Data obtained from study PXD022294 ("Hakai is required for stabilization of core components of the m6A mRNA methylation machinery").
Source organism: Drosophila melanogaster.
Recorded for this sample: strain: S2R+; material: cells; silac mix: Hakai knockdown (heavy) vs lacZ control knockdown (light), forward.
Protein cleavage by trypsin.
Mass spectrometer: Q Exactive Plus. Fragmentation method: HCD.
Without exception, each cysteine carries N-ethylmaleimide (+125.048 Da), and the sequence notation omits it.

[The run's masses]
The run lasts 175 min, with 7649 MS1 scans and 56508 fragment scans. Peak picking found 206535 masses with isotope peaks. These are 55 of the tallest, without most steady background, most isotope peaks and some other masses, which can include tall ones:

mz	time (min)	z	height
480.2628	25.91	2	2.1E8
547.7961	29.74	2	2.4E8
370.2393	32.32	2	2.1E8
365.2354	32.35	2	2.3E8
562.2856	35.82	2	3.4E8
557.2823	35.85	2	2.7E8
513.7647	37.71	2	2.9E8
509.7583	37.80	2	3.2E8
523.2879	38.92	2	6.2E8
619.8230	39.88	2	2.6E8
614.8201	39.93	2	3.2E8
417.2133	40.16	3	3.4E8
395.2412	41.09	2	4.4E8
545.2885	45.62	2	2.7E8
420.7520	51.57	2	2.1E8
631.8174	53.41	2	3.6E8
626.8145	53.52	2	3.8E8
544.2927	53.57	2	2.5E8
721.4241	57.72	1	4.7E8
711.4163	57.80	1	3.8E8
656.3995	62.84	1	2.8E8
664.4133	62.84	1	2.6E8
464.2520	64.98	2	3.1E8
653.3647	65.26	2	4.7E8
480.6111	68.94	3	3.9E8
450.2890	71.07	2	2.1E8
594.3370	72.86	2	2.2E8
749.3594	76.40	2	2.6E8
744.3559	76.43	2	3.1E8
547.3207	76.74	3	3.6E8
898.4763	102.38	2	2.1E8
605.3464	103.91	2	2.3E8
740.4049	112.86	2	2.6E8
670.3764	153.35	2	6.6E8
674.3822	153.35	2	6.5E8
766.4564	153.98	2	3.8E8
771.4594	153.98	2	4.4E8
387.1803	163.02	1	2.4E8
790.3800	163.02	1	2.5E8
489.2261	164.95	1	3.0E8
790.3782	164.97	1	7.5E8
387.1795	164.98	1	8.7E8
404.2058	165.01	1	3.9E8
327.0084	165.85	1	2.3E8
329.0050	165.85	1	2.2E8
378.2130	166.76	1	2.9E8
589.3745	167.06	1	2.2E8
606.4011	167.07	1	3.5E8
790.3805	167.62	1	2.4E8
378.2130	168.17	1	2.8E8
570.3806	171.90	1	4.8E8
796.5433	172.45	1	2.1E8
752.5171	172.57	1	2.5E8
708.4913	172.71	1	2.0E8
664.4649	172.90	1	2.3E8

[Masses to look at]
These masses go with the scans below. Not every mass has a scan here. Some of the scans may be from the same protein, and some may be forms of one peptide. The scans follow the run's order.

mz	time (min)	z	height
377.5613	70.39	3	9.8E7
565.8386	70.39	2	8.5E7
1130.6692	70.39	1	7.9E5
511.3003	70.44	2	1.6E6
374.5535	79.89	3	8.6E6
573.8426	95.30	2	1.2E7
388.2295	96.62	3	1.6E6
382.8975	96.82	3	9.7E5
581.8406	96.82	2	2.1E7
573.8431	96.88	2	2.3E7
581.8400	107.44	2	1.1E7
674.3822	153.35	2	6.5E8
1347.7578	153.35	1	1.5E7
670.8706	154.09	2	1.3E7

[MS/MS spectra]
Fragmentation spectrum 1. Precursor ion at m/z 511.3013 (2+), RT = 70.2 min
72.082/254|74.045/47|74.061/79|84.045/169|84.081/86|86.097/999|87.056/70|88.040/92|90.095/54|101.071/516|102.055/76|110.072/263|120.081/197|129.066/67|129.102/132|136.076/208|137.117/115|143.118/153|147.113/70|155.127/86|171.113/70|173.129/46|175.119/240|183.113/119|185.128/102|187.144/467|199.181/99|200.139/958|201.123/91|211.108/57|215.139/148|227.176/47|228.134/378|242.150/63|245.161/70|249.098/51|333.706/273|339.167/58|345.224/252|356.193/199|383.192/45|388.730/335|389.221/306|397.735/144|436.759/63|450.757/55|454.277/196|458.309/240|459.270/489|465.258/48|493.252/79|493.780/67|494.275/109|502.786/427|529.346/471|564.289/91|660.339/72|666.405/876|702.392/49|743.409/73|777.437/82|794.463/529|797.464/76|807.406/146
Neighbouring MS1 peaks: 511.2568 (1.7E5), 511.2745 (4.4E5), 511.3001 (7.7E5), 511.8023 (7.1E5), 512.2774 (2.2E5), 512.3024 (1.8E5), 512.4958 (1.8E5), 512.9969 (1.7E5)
ID: NLQHALGLR (almost certain, 99%)
Source protein: Failed axon connections (fax, Q95RI5)
Fragment ions:
84.045 → imm Q-NH3
86.097 → imm L/I
87.056 → a1
101.071 → imm Q
110.072 → imm H
143.118 → LG-CO internal
171.113 → LG internal
175.119 → y1
185.128 → AL internal
200.139 → a2
211.108 → b2-NH3
228.134 → b2
242.150 → LQ internal
333.706 → y6(2+)
339.167 → b3-NH3
345.224 → y3
356.193 → b3
389.221 → y7-NH3(2+)
397.735 → y7(2+)
454.277 → y8(2+)
458.309 → y4
465.258 → a4
493.252 → b4
502.786 → precursor-NH3(2+)
529.346 → y5
564.289 → b5
666.405 → y6
777.437 → y7-NH3
794.463 → y7

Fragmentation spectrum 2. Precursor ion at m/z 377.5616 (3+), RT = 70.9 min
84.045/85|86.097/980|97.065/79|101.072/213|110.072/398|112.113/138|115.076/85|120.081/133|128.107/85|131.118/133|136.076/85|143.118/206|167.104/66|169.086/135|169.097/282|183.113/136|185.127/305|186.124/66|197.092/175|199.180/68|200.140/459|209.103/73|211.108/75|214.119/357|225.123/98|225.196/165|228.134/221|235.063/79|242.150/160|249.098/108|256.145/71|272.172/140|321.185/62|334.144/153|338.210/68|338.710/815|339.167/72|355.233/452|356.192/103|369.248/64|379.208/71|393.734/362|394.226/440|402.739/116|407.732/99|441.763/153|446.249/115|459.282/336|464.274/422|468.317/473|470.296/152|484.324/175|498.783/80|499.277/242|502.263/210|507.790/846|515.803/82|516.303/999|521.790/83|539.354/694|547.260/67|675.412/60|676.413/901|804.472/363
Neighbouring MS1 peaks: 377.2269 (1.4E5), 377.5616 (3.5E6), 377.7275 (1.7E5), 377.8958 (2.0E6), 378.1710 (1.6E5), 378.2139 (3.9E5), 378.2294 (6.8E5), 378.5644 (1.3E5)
ID: VNLQHALGLR[+10.0083] (almost certain, 98%)
Source protein: Failed axon connections (fax, Q95RI5)
Fragment ions:
84.045 → imm Q-NH3
86.097 → imm L/I
101.072 → imm Q
110.072 → imm H
185.127 → y1
186.124 → a2
197.092 → b2-NH3
200.140 → NL-CO internal
209.103 → HA internal
214.119 → b2
228.134 → NL internal
242.150 → LQ internal
338.210 → y3-NH3
338.710 → y6(2+)
355.233 → y3
356.192 → NLQ internal
379.208 → LQH internal
394.226 → y7-NH3(2+)
402.739 → y7(2+)
459.282 → y8(2+)
468.317 → y4
507.790 → y9-NH3(2+)
516.303 → y9(2+)
539.354 → y5
676.413 → y6
804.472 → y7

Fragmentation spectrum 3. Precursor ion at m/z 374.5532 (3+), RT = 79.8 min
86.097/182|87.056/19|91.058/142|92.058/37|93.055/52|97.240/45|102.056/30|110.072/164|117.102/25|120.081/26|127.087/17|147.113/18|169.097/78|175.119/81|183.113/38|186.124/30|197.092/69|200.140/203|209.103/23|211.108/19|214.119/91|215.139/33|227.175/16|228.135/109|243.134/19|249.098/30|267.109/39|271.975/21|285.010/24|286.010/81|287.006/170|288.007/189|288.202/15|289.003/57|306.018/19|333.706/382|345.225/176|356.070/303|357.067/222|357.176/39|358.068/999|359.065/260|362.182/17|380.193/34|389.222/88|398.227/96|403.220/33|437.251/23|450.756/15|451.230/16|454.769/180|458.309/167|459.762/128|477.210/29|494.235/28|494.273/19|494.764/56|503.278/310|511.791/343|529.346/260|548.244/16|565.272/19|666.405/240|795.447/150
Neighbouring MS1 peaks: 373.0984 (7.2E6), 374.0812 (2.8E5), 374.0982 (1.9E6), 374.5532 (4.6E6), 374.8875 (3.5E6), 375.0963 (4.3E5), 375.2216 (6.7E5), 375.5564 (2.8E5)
Compared with scan 2, this peptide measures about 9.03 Da lighter. Shared peaks include scan 2's b2. Moved by the same mass, divided by the ion's charge: that scan's y7 to 795.447, y7(2+) to 398.227, y8(2+) to 454.769, y9(2+) to 511.791.
ID: VNLQ[+0.9840]HALGLR (almost certain, 99%)
Source protein: Failed axon connections (fax, Q95RI5)
Fragment ions:
86.097 → imm L/I
87.056 → imm N
110.072 → imm H
175.119 → y1
186.124 → a2
197.092 → b2-NH3
200.140 → NL-CO internal
209.103 → HA internal
214.119 → b2
215.139 → LQ[+0.9840]-CO internal
228.135 → NL internal
243.134 → LQ[+0.9840] internal
267.109 → Q[+0.9840]H internal
288.202 → y2
333.706 → y6(2+)
345.225 → y3
357.176 → NLQ[+0.9840] internal
380.193 → LQ[+0.9840]H internal
398.227 → y7(2+)
451.230 → LQ[+0.9840]HA internal
454.769 → y8(2+)
458.309 → y4
494.235 → NLQ[+0.9840]H internal
503.278 → y9-NH3(2+)
511.791 → y9(2+)
529.346 → y5
666.405 → y6
795.447 → y7

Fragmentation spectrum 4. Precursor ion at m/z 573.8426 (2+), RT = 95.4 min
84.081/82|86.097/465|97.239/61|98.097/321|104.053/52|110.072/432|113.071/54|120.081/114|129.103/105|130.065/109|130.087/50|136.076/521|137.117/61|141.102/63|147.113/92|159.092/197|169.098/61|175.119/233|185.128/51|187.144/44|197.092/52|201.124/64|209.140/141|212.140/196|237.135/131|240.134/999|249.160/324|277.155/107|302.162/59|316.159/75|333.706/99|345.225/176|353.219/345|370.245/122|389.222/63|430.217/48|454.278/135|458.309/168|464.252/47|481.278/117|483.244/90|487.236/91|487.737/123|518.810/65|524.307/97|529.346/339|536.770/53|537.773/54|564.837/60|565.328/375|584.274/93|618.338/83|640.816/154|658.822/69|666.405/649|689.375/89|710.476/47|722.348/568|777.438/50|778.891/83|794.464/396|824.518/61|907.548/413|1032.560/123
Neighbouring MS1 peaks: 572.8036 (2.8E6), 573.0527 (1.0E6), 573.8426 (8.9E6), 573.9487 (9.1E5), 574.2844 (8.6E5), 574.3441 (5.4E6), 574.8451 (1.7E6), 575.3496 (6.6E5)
Against scan 3, the neutral mass is about 25.03 Da heavier. The peaks in common include that scan's y1, y3, y4, y5, y6 and y6(2+).
ID: [+26.0157]-VNLQHALGLR (about even, 55%)
Source protein: Failed axon connections (fax, Q95RI5), if the peptide is right
Fragment ions:
86.097 → imm L/I
98.097 → a1
110.072 → imm H
175.119 → y1
185.128 → AL internal
212.140 → a2
240.134 → b2
333.706 → y6(2+)
345.225 → y3
353.219 → b3
389.222 → y7-NH3(2+)
454.278 → y8(2+)
458.309 → y4
464.252 → b4-NH3
481.278 → b4
529.346 → y5
564.837 → precursor-H2O(2+)
565.328 → precursor-NH3(2+)
618.338 → b5
666.405 → y6
689.375 → b6
777.438 → y7-NH3
794.464 → y7
907.548 → y8

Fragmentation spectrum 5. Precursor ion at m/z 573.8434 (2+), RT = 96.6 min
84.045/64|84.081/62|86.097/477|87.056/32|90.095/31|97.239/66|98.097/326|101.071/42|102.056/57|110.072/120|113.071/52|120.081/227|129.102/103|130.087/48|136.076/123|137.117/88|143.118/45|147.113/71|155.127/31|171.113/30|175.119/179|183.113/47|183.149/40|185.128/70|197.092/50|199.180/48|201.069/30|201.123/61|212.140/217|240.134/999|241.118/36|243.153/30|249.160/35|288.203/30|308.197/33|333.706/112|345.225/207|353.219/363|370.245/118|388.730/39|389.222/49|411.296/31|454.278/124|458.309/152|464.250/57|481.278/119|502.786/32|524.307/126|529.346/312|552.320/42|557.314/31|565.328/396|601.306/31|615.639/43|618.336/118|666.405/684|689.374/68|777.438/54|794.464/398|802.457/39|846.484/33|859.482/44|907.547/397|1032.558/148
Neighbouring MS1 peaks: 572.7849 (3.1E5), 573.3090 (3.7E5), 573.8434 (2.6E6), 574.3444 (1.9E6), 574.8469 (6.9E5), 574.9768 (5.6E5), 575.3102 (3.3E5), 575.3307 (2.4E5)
ID: [+26.0157]-VNLQHALGLR (about even, 45%)
Source protein: Failed axon connections (fax, Q95RI5), if the peptide is right
Fragment ions:
84.045 → imm Q-NH3
86.097 → imm L/I
87.056 → imm N
98.097 → a1
101.071 → imm Q
110.072 → imm H
143.118 → LG-CO internal
171.113 → LG internal
175.119 → y1
185.128 → AL internal
212.140 → a2
240.134 → b2
288.203 → y2
333.706 → y6(2+)
345.225 → y3
353.219 → b3
389.222 → y7-NH3(2+)
454.278 → y8(2+)
458.309 → y4
464.250 → b4-NH3
481.278 → b4
502.786 → y9-NH3(2+)
529.346 → y5
565.328 → precursor-NH3(2+)
601.306 → b5-NH3
618.336 → b5
666.405 → y6
689.374 → b6
777.438 → y7-NH3
794.464 → y7
802.457 → b7
859.482 → b8
907.547 → y8

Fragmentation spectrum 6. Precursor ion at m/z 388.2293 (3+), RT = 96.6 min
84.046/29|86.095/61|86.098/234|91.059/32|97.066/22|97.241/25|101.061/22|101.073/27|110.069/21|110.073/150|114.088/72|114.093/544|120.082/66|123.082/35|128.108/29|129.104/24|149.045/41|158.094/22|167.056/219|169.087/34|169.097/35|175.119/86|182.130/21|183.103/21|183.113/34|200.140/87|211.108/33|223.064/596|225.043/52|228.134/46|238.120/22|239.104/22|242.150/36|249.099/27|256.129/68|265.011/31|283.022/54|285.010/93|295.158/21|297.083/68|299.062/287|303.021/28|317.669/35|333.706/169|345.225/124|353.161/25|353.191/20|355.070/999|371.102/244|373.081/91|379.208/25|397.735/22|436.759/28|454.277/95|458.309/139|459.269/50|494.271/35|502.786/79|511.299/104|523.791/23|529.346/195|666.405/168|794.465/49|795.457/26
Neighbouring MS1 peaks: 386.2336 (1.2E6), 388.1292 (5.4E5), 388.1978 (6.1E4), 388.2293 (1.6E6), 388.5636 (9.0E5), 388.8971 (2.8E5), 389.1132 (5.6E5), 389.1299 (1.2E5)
Against scan 3, the neutral mass is about 41.03 Da heavier. The peaks in common include scan 3's y1, y3, y4, y5, y6 and y6(2+).
ID: [+42.0106]-VNLQHALGLR (highly likely, 85%)
Source protein: Failed axon connections (fax, Q95RI5)
Fragment ions:
86.095 → imm L/I
101.073 → imm Q
110.073 → imm H
114.093 → a1
158.094 → y1-NH3
175.119 → y1
228.134 → a2
238.120 → b2-H2O
239.104 → b2-NH3
242.150 → ALG internal
256.129 → b2
317.669 → b5(2+)
333.706 → y6(2+)
345.225 → y3
353.191 → b6(2+)
379.208 → LQH internal
397.735 → y7(2+)
454.277 → y8(2+)
458.309 → y4
502.786 → y9-NH3(2+)
511.299 → y9(2+)
529.346 → y5
666.405 → y6
794.465 → y7

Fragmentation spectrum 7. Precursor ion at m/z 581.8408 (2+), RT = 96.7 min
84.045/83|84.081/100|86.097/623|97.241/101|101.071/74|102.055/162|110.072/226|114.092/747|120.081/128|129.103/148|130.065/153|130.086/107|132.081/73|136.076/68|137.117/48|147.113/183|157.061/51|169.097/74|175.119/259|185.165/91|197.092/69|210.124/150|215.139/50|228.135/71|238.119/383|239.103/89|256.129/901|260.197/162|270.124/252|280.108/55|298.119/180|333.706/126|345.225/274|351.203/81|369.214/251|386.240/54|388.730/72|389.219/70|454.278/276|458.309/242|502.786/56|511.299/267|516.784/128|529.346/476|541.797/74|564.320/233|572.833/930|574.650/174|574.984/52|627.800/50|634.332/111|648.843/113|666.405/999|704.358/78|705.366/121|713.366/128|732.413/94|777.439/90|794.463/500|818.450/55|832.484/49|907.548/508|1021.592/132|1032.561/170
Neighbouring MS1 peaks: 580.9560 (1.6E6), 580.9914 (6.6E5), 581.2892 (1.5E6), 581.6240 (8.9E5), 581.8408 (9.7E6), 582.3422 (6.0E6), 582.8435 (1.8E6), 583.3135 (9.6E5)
Same neutral mass as scan 6, in a different charge state and at about the same time. Shared peaks include scan 6's y3, y4, y5, y6, y6(2+), y7, y8(2+) and y9(2+).
ID: [+42.0106]-VNLQHALGLR (more likely than not, 65%)
Source protein: Failed axon connections (fax, Q95RI5), if the peptide is right
Fragment ions:
84.045 → imm Q-NH3
86.097 → imm L/I
101.071 → imm Q
110.072 → imm H
114.092 → a1
175.119 → y1
228.135 → a2
238.119 → b2-H2O
239.103 → b2-NH3
256.129 → b2
333.706 → y6(2+)
345.225 → y3
351.203 → b3-H2O
369.214 → b3
389.219 → y7-NH3(2+)
454.278 → y8(2+)
458.309 → y4
502.786 → y9-NH3(2+)
511.299 → y9(2+)
529.346 → y5
572.833 → precursor-H2O(2+)
634.332 → b5
666.405 → y6
705.366 → b6
777.439 → y7-NH3
794.463 → y7
818.450 → b7
907.548 → y8
1021.592 → y9

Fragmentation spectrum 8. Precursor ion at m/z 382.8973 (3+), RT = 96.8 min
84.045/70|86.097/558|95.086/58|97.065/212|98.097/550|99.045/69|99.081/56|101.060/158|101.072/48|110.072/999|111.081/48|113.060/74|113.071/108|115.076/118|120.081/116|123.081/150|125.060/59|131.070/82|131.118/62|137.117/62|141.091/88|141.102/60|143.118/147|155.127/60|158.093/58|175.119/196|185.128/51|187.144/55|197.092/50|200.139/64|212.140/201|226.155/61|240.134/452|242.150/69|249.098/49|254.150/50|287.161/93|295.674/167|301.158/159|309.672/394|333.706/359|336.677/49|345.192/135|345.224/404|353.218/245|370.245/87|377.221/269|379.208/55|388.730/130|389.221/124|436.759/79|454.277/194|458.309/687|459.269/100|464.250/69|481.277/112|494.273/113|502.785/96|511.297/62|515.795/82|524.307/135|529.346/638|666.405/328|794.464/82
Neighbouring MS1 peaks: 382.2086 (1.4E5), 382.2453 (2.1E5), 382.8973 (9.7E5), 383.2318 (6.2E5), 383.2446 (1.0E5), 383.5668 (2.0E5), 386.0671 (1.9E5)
Relative to scan 6, the neutral mass is about 16.00 Da lighter. The peaks in common include scan 6's y3, y4, y5, y6, y6(2+), y7, y8(2+) and y9(2+). Moved by the same mass, divided by the ion's charge: that scan's b2 to 240.134, b5(2+) to 309.672, b6(2+) to 345.192.
ID: [+26.0157]-VNLQHALGLR (more likely than not, 80%)
Source protein: Failed axon connections (fax, Q95RI5), if the peptide is right
Fragment ions:
84.045 → imm Q-NH3
86.097 → imm L/I
98.097 → a1
101.072 → imm Q
110.072 → imm H
158.093 → y1-NH3
175.119 → y1
185.128 → AL internal
212.140 → a2
240.134 → b2
242.150 → LQ internal
301.158 → b5-NH3(2+)
309.672 → b5(2+)
333.706 → y6(2+)
336.677 → b6-NH3(2+)
345.192 → b6(2+)
345.224 → y3
353.218 → b3
377.221 → precursor-NH3(3+)
379.208 → LQH internal
389.221 → y7-NH3(2+)
454.277 → y8(2+)
458.309 → y4
464.250 → b4-NH3
481.277 → b4
502.785 → y9-NH3(2+)
511.297 → y9(2+)
529.346 → y5
666.405 → y6
794.464 → y7

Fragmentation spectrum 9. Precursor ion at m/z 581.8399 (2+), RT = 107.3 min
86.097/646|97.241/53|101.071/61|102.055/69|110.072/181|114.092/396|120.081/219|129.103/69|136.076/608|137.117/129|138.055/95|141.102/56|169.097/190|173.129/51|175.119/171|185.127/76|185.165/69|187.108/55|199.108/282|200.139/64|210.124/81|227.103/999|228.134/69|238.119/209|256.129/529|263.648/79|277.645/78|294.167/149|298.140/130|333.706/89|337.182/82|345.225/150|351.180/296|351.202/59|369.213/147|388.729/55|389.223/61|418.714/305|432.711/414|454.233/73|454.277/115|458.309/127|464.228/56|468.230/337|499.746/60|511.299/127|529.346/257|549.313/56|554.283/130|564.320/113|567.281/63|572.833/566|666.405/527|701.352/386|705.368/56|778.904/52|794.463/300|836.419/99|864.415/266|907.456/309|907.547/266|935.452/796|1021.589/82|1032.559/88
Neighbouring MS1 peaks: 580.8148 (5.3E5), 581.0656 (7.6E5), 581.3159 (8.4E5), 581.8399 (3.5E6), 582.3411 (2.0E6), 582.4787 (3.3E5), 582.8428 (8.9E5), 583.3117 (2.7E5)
Same neutral mass as scan 6, at another charge, but 11 min later. Shared peaks include that scan's y3, y4, y5, y6, y6(2+), y7, y8(2+) and y9(2+).
ID: [+42.0106]-VNLQHALGLR (highly likely, 85%)
Source protein: Failed axon connections (fax, Q95RI5)
Fragment ions:
86.097 → imm L/I
101.071 → imm Q
110.072 → imm H
114.092 → a1
175.119 → y1
185.127 → AL internal
228.134 → a2
238.119 → b2-H2O
256.129 → b2
333.706 → y6(2+)
345.225 → y3
351.202 → b3-H2O
369.213 → b3
389.223 → y7-NH3(2+)
454.277 → y8(2+)
458.309 → y4
511.299 → y9(2+)
529.346 → y5
572.833 → precursor-H2O(2+)
666.405 → y6
705.368 → b6
794.463 → y7
907.547 → y8
1021.589 → y9

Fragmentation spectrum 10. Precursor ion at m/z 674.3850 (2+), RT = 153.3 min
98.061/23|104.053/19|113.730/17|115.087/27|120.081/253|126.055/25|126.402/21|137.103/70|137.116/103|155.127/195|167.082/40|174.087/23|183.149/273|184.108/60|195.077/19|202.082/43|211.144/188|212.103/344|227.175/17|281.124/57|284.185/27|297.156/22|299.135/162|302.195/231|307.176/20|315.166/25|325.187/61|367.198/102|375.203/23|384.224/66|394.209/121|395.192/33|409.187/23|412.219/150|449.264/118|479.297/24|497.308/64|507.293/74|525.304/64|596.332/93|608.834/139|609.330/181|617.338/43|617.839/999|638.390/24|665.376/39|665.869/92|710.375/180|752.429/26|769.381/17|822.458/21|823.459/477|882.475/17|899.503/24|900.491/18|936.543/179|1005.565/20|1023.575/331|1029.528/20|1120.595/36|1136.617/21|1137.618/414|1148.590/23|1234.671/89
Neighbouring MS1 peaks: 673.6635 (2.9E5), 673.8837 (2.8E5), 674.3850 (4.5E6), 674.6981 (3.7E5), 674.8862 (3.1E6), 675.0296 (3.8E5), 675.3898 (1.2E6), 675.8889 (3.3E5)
ID: LPNSILNFFFK[+8.0142] (almost certain, 99%)
Source protein: Failed axon connections (fax, Q95RI5)
Fragment ions:
120.081 → imm F
137.116 → y1-H2O
155.127 → y1
174.087 → NS-CO internal
183.149 → a2
184.108 → PN-CO internal
202.082 → NS internal
211.144 → b2
212.103 → PN internal
227.175 → IL internal
281.124 → PNS-H2O internal
284.185 → y2-H2O
297.156 → NSI-H2O internal
299.135 → PNS internal
302.195 → y2
307.176 → b3-H2O
315.166 → NSI internal
325.187 → b3
375.203 → LNF internal
384.224 → a4
394.209 → b4-H2O
395.192 → b4-NH3
409.187 → NFF internal
412.219 → b4
449.264 → y3
497.308 → a5
507.293 → b5-H2O
525.304 → b5
596.332 → y4
608.834 → y10-H2O(2+)
609.330 → y10-NH3(2+)
617.839 → y10(2+)
638.390 → b6
665.376 → precursor-H2O(2+)
665.869 → precursor-NH3(2+)
710.375 → y5
752.429 → b7
823.459 → y6
882.475 → b8-NH3
899.503 → b8
936.543 → y7
1005.565 → y8-H2O
1023.575 → y8
1120.595 → y9-NH3
1137.618 → y9
1234.671 → y10

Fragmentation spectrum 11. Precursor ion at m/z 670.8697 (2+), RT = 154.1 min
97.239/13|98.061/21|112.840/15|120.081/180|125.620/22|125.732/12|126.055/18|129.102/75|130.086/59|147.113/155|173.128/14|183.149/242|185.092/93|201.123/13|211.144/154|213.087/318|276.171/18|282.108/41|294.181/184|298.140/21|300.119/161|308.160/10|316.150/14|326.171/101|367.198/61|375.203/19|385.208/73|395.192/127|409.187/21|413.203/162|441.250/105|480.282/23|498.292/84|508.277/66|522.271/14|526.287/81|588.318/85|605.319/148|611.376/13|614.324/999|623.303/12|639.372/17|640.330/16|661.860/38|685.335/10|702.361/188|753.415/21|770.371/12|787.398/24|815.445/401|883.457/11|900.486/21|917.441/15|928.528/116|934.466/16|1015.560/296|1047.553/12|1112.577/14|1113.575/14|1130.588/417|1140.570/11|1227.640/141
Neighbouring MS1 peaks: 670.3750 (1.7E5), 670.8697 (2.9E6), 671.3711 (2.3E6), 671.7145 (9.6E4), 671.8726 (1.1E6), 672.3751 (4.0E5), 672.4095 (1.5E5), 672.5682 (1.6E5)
Relative to scan 10, this peptide measures about 7.03 Da lighter. Shared peaks include scan 10's b2. Moved by the same mass, divided by the ion's charge: that scan's y9 to 1130.588, y10 to 1227.640, y10(2+) to 614.324.
ID: LPN[+0.9840]SILNFFFK (almost certain, 99%)
Source protein: Failed axon connections (fax, Q95RI5)
Fragment ions:
120.081 → imm F
129.102 → y1-H2O
130.086 → y1-NH3
147.113 → y1
173.128 → SI-CO internal
183.149 → a2
185.092 → PN[+0.9840]-CO internal
201.123 → SI internal
211.144 → b2
213.087 → PN[+0.9840] internal
276.171 → y2-H2O
282.108 → PN[+0.9840]S-H2O internal
294.181 → y2
298.140 → N[+0.9840]SI-H2O internal
300.119 → PN[+0.9840]S internal
308.160 → b3-H2O
316.150 → N[+0.9840]SI internal
326.171 → b3
375.203 → LNF internal
385.208 → a4
395.192 → b4-H2O
409.187 → NFF internal
413.203 → b4
441.250 → y3
498.292 → a5
522.271 → LNFF internal
526.287 → b5
588.318 → y4
605.319 → y10-H2O(2+)
611.376 → a6
614.324 → y10(2+)
639.372 → b6
640.330 → PN[+0.9840]SILN internal
661.860 → precursor-H2O(2+)
685.335 → y5-NH3
702.361 → y5
753.415 → b7
815.445 → y6
883.457 → b8-NH3
900.486 → b8
928.528 → y7
1015.560 → y8
1047.553 → b9
1112.577 → y9-H2O
1113.575 → y9-H2O M+1
1130.588 → y9
1227.640 → y10

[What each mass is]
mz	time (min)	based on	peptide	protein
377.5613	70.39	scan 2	VNLQHALGLR[+10.0083]	fax
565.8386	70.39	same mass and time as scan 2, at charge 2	VNLQHALGLR[+10.0083]	fax
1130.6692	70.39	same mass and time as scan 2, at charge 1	VNLQHALGLR[+10.0083]	fax
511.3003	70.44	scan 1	NLQHALGLR	fax
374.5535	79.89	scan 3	VNLQ[+0.9840]HALGLR	fax
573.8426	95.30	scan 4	[+26.0157]-VNLQHALGLR (uncertain)	fax, if the peptide is right
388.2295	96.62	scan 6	[+42.0106]-VNLQHALGLR	fax
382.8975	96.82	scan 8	[+26.0157]-VNLQHALGLR (uncertain)	fax, if the peptide is right
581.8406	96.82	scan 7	[+42.0106]-VNLQHALGLR (uncertain)	fax, if the peptide is right
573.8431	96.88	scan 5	[+26.0157]-VNLQHALGLR (only a guess)	fax, if the peptide is right
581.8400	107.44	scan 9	[+42.0106]-VNLQHALGLR	fax
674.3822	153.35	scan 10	LPNSILNFFFK[+8.0142]	fax
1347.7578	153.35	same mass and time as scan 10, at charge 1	LPNSILNFFFK[+8.0142]	fax
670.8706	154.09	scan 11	LPN[+0.9840]SILNFFFK	fax

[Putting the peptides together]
- Scans 1, 2, 3, 6, 9, 10 and 11: 3 peptides of Failed axon connections (fax, Q95RI5). These scans cover residues 226-246 of its 418 residues. Scans 4, 5, 7 and 8 may belong here too.